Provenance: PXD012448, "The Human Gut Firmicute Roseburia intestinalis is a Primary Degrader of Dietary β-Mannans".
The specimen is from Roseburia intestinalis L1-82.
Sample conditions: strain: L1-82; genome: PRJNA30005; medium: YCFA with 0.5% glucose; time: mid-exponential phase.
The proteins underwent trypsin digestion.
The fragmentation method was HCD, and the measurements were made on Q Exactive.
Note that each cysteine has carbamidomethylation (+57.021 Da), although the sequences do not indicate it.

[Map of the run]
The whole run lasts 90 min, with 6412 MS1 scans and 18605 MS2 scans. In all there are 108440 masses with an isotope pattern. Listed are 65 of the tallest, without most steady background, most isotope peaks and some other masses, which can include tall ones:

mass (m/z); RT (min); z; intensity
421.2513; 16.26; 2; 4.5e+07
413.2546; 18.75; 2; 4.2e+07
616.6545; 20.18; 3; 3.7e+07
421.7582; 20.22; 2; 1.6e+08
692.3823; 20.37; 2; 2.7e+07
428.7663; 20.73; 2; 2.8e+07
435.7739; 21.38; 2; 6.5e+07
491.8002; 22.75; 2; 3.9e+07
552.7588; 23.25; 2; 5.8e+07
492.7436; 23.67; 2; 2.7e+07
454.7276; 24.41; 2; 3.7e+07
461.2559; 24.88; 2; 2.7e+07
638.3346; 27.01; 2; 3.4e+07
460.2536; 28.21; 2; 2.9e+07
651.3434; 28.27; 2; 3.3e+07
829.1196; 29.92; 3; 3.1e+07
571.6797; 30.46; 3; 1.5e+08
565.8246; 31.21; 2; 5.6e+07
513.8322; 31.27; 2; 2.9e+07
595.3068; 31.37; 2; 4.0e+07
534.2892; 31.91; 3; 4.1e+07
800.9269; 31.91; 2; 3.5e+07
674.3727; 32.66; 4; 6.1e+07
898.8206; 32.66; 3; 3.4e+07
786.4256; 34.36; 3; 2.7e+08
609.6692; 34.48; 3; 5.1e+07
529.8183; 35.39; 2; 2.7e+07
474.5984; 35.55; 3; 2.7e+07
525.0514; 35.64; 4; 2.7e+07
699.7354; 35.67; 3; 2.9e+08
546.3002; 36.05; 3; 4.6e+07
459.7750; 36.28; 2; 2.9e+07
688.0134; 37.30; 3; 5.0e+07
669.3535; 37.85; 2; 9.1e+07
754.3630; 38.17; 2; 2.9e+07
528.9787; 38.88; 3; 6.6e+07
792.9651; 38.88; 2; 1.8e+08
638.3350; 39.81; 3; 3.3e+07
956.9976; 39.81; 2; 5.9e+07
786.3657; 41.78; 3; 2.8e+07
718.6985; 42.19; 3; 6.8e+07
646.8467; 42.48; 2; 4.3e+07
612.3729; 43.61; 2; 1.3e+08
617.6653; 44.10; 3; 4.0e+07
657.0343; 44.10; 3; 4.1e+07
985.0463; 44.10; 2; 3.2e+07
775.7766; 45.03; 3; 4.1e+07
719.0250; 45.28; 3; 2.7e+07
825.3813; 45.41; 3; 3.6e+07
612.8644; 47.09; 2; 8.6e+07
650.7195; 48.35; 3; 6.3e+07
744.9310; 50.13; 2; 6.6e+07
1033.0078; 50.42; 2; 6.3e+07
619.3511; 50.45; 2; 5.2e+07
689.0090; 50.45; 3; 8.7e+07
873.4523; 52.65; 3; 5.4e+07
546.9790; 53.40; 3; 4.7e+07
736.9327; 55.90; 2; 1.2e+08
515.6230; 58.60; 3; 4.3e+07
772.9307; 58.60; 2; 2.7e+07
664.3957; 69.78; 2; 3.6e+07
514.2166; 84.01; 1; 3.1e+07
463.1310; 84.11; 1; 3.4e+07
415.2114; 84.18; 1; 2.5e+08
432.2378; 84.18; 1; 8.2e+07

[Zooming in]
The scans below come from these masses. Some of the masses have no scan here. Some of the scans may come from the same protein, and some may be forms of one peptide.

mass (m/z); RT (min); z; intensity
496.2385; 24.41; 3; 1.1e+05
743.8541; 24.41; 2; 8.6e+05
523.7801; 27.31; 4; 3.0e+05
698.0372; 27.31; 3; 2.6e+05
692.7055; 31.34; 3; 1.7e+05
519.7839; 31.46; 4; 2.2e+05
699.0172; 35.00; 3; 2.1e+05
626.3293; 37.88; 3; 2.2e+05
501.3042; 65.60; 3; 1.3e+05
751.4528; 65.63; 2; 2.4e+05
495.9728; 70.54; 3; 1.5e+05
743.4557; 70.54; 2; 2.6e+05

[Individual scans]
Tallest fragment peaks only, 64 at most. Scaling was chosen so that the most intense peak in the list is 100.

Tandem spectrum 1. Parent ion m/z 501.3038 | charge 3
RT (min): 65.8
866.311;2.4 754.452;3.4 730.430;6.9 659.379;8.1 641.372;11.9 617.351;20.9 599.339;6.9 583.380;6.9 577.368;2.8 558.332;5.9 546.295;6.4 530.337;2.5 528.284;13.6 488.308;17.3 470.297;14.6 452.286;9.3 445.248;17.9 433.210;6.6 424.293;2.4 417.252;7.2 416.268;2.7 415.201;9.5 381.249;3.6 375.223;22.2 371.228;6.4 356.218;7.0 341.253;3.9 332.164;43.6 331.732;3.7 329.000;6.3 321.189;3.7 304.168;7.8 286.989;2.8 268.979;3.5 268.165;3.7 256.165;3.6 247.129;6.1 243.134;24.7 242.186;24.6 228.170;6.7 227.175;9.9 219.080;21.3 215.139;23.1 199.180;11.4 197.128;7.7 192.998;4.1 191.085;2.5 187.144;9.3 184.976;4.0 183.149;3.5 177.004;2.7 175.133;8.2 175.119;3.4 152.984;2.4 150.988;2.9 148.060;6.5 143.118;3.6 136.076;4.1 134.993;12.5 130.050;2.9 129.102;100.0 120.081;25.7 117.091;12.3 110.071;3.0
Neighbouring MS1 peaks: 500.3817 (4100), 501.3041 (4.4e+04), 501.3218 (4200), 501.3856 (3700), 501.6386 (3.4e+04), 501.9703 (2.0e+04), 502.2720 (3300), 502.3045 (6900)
Proposed peptide: M[+15.9949]ALILTLLEIKVE
ID confidence: firm, 99%
Protein: Aspartate carbamoyltransferase (pyrB, A0AAQ2UB41)
Fragment annotation: 130.050: y1-H2O | 148.060: y1 | 191.085: a2 | 219.080: b2 | 247.129: y2 | 268.165: b3-CH4SO | 304.168: a3 | 332.164: b3 | 341.253: IKV internal | 356.218: LLE internal | 371.228: EIK internal | 375.223: y3 | 381.249: b4-CH4SO | 417.252: a4 | 445.248: b4 | 470.297: y4-H2O | 488.308: y4 | 530.337: a5 | 558.332: b5 | 599.339: y5-H2O | 617.351: y5 | 641.372: b6-H2O | 659.379: b6 | 730.430: y6 | 754.452: b7-H2O

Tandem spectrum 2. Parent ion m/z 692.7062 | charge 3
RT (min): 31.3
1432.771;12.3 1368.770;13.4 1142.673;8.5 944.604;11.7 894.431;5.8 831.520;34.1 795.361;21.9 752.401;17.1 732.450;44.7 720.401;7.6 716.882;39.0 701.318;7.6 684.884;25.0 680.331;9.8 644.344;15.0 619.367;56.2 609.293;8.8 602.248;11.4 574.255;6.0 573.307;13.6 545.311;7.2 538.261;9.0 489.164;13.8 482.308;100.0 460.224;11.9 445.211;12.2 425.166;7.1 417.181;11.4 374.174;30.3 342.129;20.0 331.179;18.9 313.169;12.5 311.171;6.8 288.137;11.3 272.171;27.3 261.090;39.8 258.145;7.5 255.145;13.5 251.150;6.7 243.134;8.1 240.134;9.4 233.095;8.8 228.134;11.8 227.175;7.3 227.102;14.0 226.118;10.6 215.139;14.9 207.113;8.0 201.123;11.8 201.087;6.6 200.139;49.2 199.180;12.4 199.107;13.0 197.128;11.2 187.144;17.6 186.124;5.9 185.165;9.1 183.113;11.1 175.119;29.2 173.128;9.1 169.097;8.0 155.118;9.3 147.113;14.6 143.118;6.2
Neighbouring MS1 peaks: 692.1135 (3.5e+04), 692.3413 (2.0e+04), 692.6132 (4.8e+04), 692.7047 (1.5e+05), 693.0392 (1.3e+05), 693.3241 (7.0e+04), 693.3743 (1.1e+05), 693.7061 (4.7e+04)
Proposed peptide: AKMELAPEDM[+15.9949]IVLHPLPR
ID confidence: firm, 99%
Protein: Aspartate carbamoyltransferase (pyrB, A0AAQ2UB41)
Fragment annotation: 169.097: AP internal | 175.119: y1 | 183.113: b2-NH3 | 199.107: PE-CO internal | 200.139: b2 | 215.139: EL-CO internal | 227.102: PE internal | 233.095: ME-CO internal | 243.134: EL internal | 251.150: LH internal | 255.145: y2-NH3 | 261.090: ME internal | 272.171: y2 | 313.169: b3-H2O | 331.179: b3 | 342.129: PED internal | 374.174: MEL internal | 445.211: MELA internal | 460.224: b4 | 482.308: y4 | 489.164: PEDM[+15.9949] internal | 545.311: a5 | 573.307: b5 | 602.248: PEDM[+15.9949]I internal | 619.367: y5 | 644.344: b6 | 684.884: y12-CH4SO²⁺ | 701.318: PEDM[+15.9949]IV internal | 716.882: y12²⁺ | 720.401: y13-CH4SO²⁺ | 732.450: y6 | 752.401: y13²⁺ | 831.520: y7 | 944.604: y8 | 1142.673: y10-CH4SO | 1368.770: y12-CH4SO | 1432.771: y12

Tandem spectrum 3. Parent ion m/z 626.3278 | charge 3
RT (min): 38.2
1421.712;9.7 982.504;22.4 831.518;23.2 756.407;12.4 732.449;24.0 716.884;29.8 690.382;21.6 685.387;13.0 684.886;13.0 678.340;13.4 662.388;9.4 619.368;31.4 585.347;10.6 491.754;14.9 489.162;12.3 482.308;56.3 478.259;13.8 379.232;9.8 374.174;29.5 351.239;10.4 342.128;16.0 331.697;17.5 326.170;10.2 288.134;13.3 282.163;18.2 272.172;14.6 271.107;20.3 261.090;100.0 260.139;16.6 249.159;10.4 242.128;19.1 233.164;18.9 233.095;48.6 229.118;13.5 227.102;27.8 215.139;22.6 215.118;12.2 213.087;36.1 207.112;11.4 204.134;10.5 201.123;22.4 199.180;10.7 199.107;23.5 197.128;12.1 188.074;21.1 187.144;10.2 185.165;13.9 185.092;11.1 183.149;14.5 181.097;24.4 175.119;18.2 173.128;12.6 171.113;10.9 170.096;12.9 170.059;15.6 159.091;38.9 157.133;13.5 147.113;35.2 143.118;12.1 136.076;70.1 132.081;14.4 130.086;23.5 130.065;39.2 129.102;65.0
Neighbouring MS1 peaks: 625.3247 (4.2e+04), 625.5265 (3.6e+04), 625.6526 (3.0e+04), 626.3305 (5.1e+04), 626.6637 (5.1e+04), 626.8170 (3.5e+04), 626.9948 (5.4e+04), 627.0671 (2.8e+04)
Against scan 2, the neutral mass is about 199.14 Da lighter. Shared peaks include scan 2's y1, y2, y4, y5, y6, y7 and y12²⁺. Moved by the same mass: that scan's b4 to 261.090 (b2 here), b5 to 374.174 (b3 here).
Proposed peptide: MELAPEDM[+15.9949]IVLHPLPR
ID confidence: firm, 99%
Protein: Aspartate carbamoyltransferase (pyrB, A0AAQ2UB41)
Fragment annotation: 175.119: y1 | 233.095: a2 | 261.090: b2 | 272.172: y2 | 342.128: PED internal | 374.174: b3 | 482.308: y4 | 489.162: PEDM[+15.9949] internal | 619.368: y5 | 684.886: y12-CH4SO²⁺ | 685.387: y12-CH4SO²⁺ M+1 | 716.884: y12²⁺ | 732.449: y6 | 831.518: y7

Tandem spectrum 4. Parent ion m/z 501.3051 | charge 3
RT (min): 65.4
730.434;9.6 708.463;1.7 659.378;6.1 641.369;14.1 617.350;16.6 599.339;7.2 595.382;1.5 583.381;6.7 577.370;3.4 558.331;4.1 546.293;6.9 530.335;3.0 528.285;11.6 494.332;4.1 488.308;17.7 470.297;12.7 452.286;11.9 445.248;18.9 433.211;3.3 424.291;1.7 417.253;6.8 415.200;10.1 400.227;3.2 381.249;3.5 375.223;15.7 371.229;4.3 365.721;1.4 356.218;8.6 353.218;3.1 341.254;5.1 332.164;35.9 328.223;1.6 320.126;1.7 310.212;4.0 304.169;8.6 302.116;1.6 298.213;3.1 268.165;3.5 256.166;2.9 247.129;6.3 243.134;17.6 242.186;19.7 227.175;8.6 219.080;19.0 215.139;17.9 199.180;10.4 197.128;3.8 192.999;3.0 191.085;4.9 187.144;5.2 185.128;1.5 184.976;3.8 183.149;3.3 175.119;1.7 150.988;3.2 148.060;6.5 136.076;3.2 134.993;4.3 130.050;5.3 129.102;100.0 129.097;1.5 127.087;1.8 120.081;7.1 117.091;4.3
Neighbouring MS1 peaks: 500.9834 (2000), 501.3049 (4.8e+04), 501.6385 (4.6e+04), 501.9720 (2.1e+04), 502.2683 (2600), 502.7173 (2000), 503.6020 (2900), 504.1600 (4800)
The same precursor as scan 1 and at about the same time. The peaks in common include scan 1's b5, b6, y1, y2, y3, y4, y5 and y6.
Proposed peptide: M[+15.9949]ALILTLLEIKVE
ID confidence: firm, 99%
Protein: Aspartate carbamoyltransferase (pyrB, A0AAQ2UB41)
Fragment annotation: 130.050: y1-H2O | 148.060: y1 | 191.085: a2 | 219.080: b2 | 247.129: y2 | 268.165: b3-CH4SO | 298.213: ALI internal | 304.169: a3 | 310.212: ILT-H2O internal | 328.223: ILT internal | 332.164: b3 | 341.254: IKV internal | 353.218: EIK-H2O internal | 356.218: LLE internal | 365.721: y6²⁺ | 371.229: EIK internal | 375.223: y3 | 381.249: b4-CH4SO | 417.253: a4 | 445.248: b4 | 452.286: y12³⁺ | 470.297: y4-H2O | 488.308: y4 | 494.332: b5-CH4SO | 530.335: a5 | 558.331: b5 | 595.382: b6-CH4SO | 599.339: y5-H2O | 617.350: y5 | 641.369: b6-H2O | 659.378: b6 | 708.463: b7-CH4SO | 730.434: y6

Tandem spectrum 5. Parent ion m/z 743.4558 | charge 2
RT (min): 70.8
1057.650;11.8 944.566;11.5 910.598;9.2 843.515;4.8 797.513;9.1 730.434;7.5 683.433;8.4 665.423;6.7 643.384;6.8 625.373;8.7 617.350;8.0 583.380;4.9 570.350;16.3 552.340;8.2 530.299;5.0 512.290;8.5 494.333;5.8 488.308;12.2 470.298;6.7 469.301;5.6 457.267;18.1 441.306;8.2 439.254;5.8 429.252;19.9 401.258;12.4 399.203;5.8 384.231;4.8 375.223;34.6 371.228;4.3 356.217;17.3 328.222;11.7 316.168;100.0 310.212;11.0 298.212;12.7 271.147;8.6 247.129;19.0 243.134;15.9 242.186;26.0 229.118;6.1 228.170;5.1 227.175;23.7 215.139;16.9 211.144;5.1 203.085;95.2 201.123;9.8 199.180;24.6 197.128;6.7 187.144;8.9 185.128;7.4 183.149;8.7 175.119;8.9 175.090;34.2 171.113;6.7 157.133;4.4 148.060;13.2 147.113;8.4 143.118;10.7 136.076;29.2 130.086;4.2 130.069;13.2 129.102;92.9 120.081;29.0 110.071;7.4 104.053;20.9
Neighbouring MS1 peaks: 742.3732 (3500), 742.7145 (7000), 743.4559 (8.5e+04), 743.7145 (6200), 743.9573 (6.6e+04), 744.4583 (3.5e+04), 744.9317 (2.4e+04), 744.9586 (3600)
Compared with scan 1, the neutral mass is about 15.99 Da lighter. Shared peaks include that scan's y1, y2, y3, y4, y5 and y6. Shifted by that mass: that scan's b2 to 203.085, b3 to 316.168, b4 to 429.252, b6 to 643.384.
Proposed peptide: MALILTLLEIKVE
ID confidence: firm, 99%
Protein: Aspartate carbamoyltransferase (pyrB, A0AAQ2UB41)
Fragment annotation: 104.053: immonium M | 148.060: y1 | 157.133: AL-CO internal | 175.090: a2 | 185.128: AL internal | 187.144: LT-CO internal | 197.128: LT-H2O internal | 199.180: LI-CO internal | 203.085: b2 | 215.139: LT internal | 227.175: LI internal | 228.170: KV internal | 229.118: y2-H2O | 242.186: IK internal | 243.134: LE internal | 247.129: y2 | 298.212: ALI internal | 310.212: ILT-H2O internal | 316.168: b3 | 328.222: ILT internal | 356.217: LLE internal | 371.228: EIK internal | 375.223: y3 | 401.258: a4 | 429.252: b4 | 441.306: LILT internal | 457.267: TLLE internal | 469.301: LLEI internal | 470.298: y4-H2O | 488.308: y4 | 617.350: y5 | 625.373: b6-H2O | 643.384: b6 | 730.434: y6 | 843.515: y7 | 944.566: y8 | 1057.650: y9

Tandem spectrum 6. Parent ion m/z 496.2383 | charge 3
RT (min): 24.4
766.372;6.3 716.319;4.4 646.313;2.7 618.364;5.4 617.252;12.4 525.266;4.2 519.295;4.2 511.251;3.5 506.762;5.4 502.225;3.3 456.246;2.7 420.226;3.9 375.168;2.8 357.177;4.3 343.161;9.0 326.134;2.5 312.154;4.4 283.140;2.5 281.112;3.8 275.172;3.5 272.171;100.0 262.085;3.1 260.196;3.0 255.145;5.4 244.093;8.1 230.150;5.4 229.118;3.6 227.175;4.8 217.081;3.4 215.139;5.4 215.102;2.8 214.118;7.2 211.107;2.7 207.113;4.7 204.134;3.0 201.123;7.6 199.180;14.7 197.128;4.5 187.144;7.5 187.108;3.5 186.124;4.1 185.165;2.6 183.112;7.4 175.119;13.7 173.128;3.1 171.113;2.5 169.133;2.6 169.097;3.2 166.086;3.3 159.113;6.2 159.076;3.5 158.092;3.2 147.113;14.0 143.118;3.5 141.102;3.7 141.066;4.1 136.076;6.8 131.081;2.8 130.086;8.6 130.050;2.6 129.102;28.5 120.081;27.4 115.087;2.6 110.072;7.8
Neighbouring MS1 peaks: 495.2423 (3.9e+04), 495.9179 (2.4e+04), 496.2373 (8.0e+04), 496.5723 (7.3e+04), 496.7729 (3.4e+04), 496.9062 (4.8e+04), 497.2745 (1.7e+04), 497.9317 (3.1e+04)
Proposed peptide: VNEISVEVDDDPR
ID confidence: firm, 99%
Protein: Aspartate carbamoyltransferase (pyrB, A0AAQ2UB41)
Fragment annotation: 158.092: y1-NH3 | 175.119: y1 | 186.124: a2 | 214.118: b2 | 255.145: y2-NH3 | 272.171: y2 | 326.134: b3-NH3 | 343.161: b3 | 357.177: NEI internal | 456.246: b4 | 502.225: y4 | 525.266: b5-H2O | 617.252: y5 | 716.319: y6

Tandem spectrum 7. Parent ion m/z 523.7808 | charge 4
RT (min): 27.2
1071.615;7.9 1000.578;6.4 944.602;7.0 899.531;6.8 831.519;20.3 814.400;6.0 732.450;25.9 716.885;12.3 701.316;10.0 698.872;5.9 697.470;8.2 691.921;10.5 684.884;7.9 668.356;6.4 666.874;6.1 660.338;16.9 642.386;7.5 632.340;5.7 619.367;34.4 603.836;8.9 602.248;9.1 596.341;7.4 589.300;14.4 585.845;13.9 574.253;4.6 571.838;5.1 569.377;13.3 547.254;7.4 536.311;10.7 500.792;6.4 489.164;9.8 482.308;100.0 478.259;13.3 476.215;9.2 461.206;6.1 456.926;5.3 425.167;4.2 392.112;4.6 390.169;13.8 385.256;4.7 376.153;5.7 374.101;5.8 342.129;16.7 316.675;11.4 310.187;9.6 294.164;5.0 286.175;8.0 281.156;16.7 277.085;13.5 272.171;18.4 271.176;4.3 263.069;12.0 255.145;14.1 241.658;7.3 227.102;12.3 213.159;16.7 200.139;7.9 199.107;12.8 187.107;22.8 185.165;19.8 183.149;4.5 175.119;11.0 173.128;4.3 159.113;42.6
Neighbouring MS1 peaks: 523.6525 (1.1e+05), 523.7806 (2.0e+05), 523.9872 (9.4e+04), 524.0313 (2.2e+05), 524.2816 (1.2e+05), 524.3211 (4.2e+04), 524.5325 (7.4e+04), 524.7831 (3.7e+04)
Relative to scan 2, the neutral mass is about 16.00 Da heavier. The peaks in common include scan 2's y1, y2, y4, y5, y6, y7, y8 and y12²⁺. Shifted by that mass: scan 2's b4 to 476.215, b5 to 589.300, b6 to 660.338.
Proposed peptide: AKM[+15.9949]ELAPEDM[+15.9949]IVLHPLPR
ID confidence: firm, 99%
Protein: Aspartate carbamoyltransferase (pyrB, A0AAQ2UB41)
Fragment annotation: 175.119: y1 | 185.165: IV-CO internal | 199.107: PE-CO internal | 200.139: b2 | 213.159: IV internal | 227.102: PE internal | 241.658: y4²⁺ | 255.145: y2-NH3 | 263.069: DM[+15.9949] internal | 272.171: y2 | 277.085: M[+15.9949]E internal | 310.187: y5²⁺ | 342.129: PED internal | 374.101: EDM[+15.9949]-H2O internal | 376.153: DM[+15.9949]I internal | 385.256: y3 | 390.169: M[+15.9949]EL internal | 392.112: EDM[+15.9949] internal | 461.206: M[+15.9949]ELA internal | 476.215: b4 | 478.259: y12³⁺ | 482.308: y4 | 489.164: PEDM[+15.9949] internal | 571.838: y10-CH4SO²⁺ | 589.300: b5 | 596.341: b6-CH4SO | 602.248: PEDM[+15.9949]I internal | 603.836: y10²⁺ | 619.367: y5 | 632.340: a6 | 660.338: b6 | 668.356: y11²⁺ | 684.884: y12-CH4SO²⁺ | 701.316: PEDM[+15.9949]IV internal | 716.885: y12²⁺ | 732.450: y6 | 831.519: y7 | 944.602: y8

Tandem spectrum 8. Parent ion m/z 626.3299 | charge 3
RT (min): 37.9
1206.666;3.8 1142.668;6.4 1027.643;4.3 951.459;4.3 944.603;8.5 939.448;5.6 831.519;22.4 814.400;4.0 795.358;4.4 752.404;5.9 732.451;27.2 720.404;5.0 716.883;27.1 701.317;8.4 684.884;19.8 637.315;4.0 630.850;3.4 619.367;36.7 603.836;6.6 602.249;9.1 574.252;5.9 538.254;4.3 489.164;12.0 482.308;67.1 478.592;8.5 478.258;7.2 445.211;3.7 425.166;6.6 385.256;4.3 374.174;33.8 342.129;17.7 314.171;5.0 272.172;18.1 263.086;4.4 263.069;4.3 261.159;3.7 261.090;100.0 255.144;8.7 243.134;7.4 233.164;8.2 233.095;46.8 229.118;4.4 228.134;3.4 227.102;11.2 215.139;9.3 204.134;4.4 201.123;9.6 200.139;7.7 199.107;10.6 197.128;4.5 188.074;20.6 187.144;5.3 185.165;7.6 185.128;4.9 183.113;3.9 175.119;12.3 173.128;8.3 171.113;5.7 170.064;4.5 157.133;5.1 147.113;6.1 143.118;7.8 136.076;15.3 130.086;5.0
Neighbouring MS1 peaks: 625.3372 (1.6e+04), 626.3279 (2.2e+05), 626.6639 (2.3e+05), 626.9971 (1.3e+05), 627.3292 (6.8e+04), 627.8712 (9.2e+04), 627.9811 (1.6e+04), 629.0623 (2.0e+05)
Same precursor as scan 3 and at about the same time. Recurring here: that scan's b3, y1, y2, y4, y5, y6, y7 and y12²⁺.
Proposed peptide: MELAPEDM[+15.9949]IVLHPLPR
ID confidence: firm, 99%
Protein: Aspartate carbamoyltransferase (pyrB, A0AAQ2UB41)
Fragment annotation: 157.133: LA-CO internal | 175.119: y1 | 185.128: LA internal | 199.107: PE-CO internal | 215.139: EL-CO internal | 227.102: PE internal | 233.095: a2 | 243.134: EL internal | 255.144: y2-NH3 | 261.090: b2 | 263.069: DM[+15.9949] internal | 272.172: y2 | 314.171: ELA internal | 342.129: PED internal | 374.174: b3 | 385.256: y3 | 445.211: b4 | 482.308: y4 | 489.164: PEDM[+15.9949] internal | 602.249: PEDM[+15.9949]I internal | 603.836: y10²⁺ | 619.367: y5 | 684.884: y12-CH4SO²⁺ | 701.317: PEDM[+15.9949]IV internal | 716.883: y12²⁺ | 720.404: y13-CH4SO²⁺ | 732.451: y6 | 752.404: y13²⁺ | 831.519: y7 | 944.603: y8 | 1027.643: y9-CH4SO | 1142.668: y10-CH4SO | 1206.666: y10

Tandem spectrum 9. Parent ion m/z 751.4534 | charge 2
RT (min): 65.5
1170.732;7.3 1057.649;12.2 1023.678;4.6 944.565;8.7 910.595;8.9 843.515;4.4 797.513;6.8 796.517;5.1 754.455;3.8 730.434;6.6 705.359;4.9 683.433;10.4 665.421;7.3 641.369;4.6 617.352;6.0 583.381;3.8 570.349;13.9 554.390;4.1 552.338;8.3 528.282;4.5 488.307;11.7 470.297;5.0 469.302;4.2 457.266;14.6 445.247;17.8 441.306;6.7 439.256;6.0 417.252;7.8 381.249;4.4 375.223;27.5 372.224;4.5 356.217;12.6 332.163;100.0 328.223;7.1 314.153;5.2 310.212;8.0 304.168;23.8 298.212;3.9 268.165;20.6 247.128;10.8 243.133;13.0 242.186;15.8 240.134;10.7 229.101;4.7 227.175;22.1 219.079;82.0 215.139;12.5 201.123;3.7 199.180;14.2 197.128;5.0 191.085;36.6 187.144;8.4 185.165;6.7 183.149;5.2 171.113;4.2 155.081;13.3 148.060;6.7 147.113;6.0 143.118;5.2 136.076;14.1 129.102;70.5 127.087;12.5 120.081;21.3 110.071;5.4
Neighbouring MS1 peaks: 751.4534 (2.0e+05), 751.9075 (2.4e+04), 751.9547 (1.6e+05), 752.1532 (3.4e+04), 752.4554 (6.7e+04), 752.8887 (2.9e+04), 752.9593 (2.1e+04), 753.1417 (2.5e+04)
The same neutral mass as scan 4, at another charge and at about the same time. Recurring here: scan 4's b3, b4, y1, y2, y3, y4, y5 and y6.
Proposed peptide: M[+15.9949]ALILTLLEIKVE
ID confidence: firm, 99%
Protein: Aspartate carbamoyltransferase (pyrB, A0AAQ2UB41)
Fragment annotation: 148.060: y1 | 155.081: b2-CH4SO | 187.144: LT-CO internal | 191.085: a2 | 197.128: LT-H2O internal | 199.180: LI-CO internal | 215.139: LT internal | 219.079: b2 | 227.175: LI internal | 242.186: IK internal | 243.133: LE internal | 247.128: y2 | 268.165: b3-CH4SO | 298.212: ALI internal | 304.168: a3 | 310.212: ILT-H2O internal | 314.153: b3-H2O | 328.223: ILT internal | 332.163: b3 | 356.217: LLE internal | 375.223: y3 | 381.249: b4-CH4SO | 417.252: a4 | 441.306: LILT internal | 445.247: b4 | 457.266: TLLE internal | 469.302: LLEI internal | 470.297: y4-H2O | 488.307: y4 | 617.352: y5 | 641.369: b6-H2O | 730.434: y6 | 754.455: b7-H2O | 843.515: y7 | 944.565: y8 | 1057.649: y9 | 1170.732: y10

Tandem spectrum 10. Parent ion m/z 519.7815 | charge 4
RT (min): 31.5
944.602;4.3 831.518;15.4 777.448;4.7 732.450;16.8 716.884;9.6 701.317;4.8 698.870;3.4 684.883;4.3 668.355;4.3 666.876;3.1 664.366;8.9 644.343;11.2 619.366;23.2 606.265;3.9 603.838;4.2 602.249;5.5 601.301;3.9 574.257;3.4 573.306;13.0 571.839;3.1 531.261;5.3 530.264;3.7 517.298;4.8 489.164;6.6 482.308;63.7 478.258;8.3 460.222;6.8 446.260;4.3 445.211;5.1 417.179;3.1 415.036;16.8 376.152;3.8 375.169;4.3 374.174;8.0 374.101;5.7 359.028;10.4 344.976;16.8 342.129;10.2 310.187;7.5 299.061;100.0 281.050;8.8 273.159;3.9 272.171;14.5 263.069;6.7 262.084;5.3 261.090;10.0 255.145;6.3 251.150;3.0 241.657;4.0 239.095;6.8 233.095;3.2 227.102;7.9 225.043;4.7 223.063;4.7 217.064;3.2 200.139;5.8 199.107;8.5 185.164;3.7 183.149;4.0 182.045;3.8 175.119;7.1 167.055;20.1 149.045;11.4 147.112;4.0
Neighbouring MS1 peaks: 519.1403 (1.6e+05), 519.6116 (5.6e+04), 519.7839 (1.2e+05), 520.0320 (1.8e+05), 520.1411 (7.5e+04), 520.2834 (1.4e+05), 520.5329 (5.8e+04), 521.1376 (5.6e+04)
The same neutral mass as scan 2, in a different charge state and at about the same time. Shared peaks include scan 2's y1, y2, y4, y5, y6, y7, y8 and y12²⁺.
Proposed peptide: AKMELAPEDM[+15.9949]IVLHPLPR
ID confidence: firm, 99%
Protein: Aspartate carbamoyltransferase (pyrB, A0AAQ2UB41)
Fragment annotation: 175.119: y1 | 200.139: b2 | 241.657: y4²⁺ | 255.145: y2-NH3 | 272.171: y2 | 310.187: y5²⁺ | 342.129: PED internal | 374.174: MEL internal | 376.152: DM[+15.9949]I internal | 445.211: MELA internal | 460.222: b4 | 478.258: y12³⁺ | 482.308: y4 | 489.164: PEDM[+15.9949] internal | 571.839: y10-CH4SO²⁺ | 573.306: b5 | 602.249: PEDM[+15.9949]I internal | 603.838: y10²⁺ | 619.366: y5 | 644.343: b6 | 668.355: y11²⁺ | 684.883: y12-CH4SO²⁺ | 701.317: PEDM[+15.9949]IV internal | 716.884: y12²⁺ | 732.450: y6 | 831.518: y7 | 944.602: y8

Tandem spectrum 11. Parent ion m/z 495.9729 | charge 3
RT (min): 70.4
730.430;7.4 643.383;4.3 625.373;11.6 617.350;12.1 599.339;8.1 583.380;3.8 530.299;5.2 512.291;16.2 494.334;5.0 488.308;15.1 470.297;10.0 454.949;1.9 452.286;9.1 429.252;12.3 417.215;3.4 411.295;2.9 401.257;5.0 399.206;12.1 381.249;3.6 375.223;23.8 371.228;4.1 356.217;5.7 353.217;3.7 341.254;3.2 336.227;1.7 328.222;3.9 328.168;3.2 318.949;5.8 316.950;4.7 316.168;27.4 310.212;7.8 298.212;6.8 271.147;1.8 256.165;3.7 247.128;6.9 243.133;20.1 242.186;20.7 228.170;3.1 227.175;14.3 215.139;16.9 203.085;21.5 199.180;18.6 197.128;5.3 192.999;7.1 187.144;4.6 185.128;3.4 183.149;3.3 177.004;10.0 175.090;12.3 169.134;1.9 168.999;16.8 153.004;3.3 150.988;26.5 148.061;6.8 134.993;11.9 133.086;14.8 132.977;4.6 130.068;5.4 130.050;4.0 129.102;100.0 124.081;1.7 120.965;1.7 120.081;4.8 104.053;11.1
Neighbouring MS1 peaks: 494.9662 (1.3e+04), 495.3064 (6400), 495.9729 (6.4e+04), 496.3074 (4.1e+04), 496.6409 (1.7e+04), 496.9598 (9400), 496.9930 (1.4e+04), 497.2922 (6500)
The same neutral mass as scan 5, in a different charge state and at about the same time. The peaks in common include that scan's b4, b6, y1, y2, y3, y4, y5 and y6.
Proposed peptide: MALILTLLEIKVE
ID confidence: firm, 98%
Protein: Aspartate carbamoyltransferase (pyrB, A0AAQ2UB41)
Fragment annotation: 104.053: immonium M | 130.050: y1-H2O | 148.061: y1 | 175.090: a2 | 203.085: b2 | 247.128: y2 | 298.212: ALI internal | 310.212: ILT-H2O internal | 316.168: b3 | 328.222: ILT internal | 341.254: IKV internal | 353.217: EIK-H2O internal | 356.217: LLE internal | 371.228: EIK internal | 375.223: y3 | 401.257: a4 | 411.295: ALIL internal | 429.252: b4 | 452.286: y12³⁺ | 470.297: y4-H2O | 488.308: y4 | 599.339: y5-H2O | 617.350: y5 | 625.373: b6-H2O | 643.383: b6 | 730.430: y6

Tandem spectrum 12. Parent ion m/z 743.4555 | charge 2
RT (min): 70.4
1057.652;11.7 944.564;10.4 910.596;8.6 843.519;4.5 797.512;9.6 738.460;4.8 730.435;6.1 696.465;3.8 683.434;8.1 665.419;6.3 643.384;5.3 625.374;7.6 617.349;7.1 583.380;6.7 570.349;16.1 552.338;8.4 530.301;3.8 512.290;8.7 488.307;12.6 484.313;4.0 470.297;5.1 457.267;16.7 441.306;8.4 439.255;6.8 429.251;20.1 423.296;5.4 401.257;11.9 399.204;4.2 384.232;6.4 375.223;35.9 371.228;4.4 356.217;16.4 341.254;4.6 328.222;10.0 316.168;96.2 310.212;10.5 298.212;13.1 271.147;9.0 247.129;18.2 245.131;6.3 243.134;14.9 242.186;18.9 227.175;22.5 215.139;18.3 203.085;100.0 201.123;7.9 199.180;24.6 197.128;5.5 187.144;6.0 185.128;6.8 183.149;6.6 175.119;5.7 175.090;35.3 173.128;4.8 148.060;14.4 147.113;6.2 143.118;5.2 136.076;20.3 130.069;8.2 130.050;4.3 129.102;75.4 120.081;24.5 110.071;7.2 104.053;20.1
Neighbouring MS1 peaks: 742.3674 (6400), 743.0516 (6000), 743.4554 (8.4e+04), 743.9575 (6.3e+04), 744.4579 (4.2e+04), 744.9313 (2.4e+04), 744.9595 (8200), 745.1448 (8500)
Same neutral mass as scan 11, at another charge and at about the same time. Recurring here: that scan's b4, b6, y1, y2, y3, y4, y5 and y6.
Proposed peptide: MALILTLLEIKVE
ID confidence: firm, 99%
Protein: Aspartate carbamoyltransferase (pyrB, A0AAQ2UB41)
Fragment annotation: 104.053: immonium M | 130.050: y1-H2O | 148.060: y1 | 175.090: a2 | 185.128: AL internal | 187.144: LT-CO internal | 197.128: LT-H2O internal | 199.180: LI-CO internal | 203.085: b2 | 215.139: LT internal | 227.175: LI internal | 242.186: IK internal | 243.134: LE internal | 247.129: y2 | 298.212: ALI internal | 310.212: ILT-H2O internal | 316.168: b3 | 328.222: ILT internal | 341.254: IKV internal | 356.217: LLE internal | 371.228: EIK internal | 375.223: y3 | 401.257: a4 | 429.251: b4 | 441.306: LILT internal | 457.267: TLLE internal | 470.297: y4-H2O | 484.313: LEIK internal | 488.307: y4 | 617.349: y5 | 625.374: b6-H2O | 643.384: b6 | 730.435: y6 | 738.460: b7-H2O | 843.519: y7 | 944.564: y8 | 1057.652: y9

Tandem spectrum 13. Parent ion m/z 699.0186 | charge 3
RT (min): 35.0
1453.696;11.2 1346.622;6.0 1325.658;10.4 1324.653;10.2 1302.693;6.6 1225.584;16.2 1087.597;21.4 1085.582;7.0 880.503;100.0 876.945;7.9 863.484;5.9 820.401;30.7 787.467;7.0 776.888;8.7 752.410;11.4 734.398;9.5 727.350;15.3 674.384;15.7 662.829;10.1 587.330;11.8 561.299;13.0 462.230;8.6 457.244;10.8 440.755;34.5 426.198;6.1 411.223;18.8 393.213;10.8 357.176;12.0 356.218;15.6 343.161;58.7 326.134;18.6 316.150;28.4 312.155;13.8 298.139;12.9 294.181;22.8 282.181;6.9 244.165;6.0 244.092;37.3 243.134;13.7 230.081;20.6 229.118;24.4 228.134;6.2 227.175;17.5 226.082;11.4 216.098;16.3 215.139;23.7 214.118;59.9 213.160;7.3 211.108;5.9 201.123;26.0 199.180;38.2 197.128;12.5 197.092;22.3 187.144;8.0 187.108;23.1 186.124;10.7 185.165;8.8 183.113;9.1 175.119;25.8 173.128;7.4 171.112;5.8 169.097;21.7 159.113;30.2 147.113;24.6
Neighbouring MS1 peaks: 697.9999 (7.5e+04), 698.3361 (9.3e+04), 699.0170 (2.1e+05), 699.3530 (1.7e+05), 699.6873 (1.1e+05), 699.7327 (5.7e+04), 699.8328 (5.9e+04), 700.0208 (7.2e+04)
Against scan 6, this peptide measures about 608.34 Da heavier. The peaks in common include that scan's b2 and b3. Moved by the same mass: that scan's y2 to 880.503 (y7 here), y5 to 1225.584 (y10 here), y6 to 1324.653 (y11 here).
Proposed peptide: VNEISVEVDDDPRAVYFK
ID confidence: firm, 99%
Protein: Aspartate carbamoyltransferase (pyrB, A0AAQ2UB41)
Fragment annotation: 147.113: y1 | 159.113: SV-CO internal | 169.097: SV-H2O internal | 171.112: AV internal | 173.128: IS-CO internal | 183.113: IS-H2O internal | 186.124: a2 | 187.108: SV internal | 197.092: b2-NH3 | 201.123: IS internal | 211.108: VE-H2O internal | 214.118: b2 | 215.139: EI-CO internal | 216.098: NE-CO internal | 226.082: NE-H2O internal | 229.118: VE internal | 243.134: EI internal | 244.092: NE internal | 294.181: y2 | 298.139: SVE-H2O internal | 316.150: SVE internal | 326.134: b3-NH3 | 343.161: b3 | 357.176: NEI internal | 440.755: y7²⁺ | 457.244: y3 | 587.330: PRAVY internal | 662.829: y11²⁺ | 727.350: y12²⁺ | 734.398: PRAVYF internal | 776.888: y13²⁺ | 820.401: y14²⁺ | 863.484: y7-NH3 | 876.945: y15²⁺ | 880.503: y7 | 1225.584: y10 | 1324.653: y11 | 1325.658: y11 M+1 | 1453.696: y12

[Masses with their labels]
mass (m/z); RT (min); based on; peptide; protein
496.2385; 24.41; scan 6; VNEISVEVDDDPR; pyrB
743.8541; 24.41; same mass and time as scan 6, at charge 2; VNEISVEVDDDPR; pyrB
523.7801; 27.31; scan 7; AKM[+15.9949]ELAPEDM[+15.9949]IVLHPLPR; pyrB
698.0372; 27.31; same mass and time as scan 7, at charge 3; AKM[+15.9949]ELAPEDM[+15.9949]IVLHPLPR; pyrB
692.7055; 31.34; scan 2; AKMELAPEDM[+15.9949]IVLHPLPR; pyrB
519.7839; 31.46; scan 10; AKMELAPEDM[+15.9949]IVLHPLPR; pyrB
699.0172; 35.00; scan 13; VNEISVEVDDDPRAVYFK; pyrB
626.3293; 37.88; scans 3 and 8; MELAPEDM[+15.9949]IVLHPLPR; pyrB
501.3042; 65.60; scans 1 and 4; M[+15.9949]ALILTLLEIKVE; pyrB
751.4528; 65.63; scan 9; M[+15.9949]ALILTLLEIKVE; pyrB
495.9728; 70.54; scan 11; MALILTLLEIKVE; pyrB
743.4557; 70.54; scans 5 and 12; MALILTLLEIKVE; pyrB

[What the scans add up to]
- Scans 1, 2, 3, 4, 5, 6, 7, 8, 9, 10, 11, 12 and 13: 5 peptides of Aspartate carbamoyltransferase (pyrB, A0AAQ2UB41). These scans cover residues 249-284 and 294-306 of its 306 residues.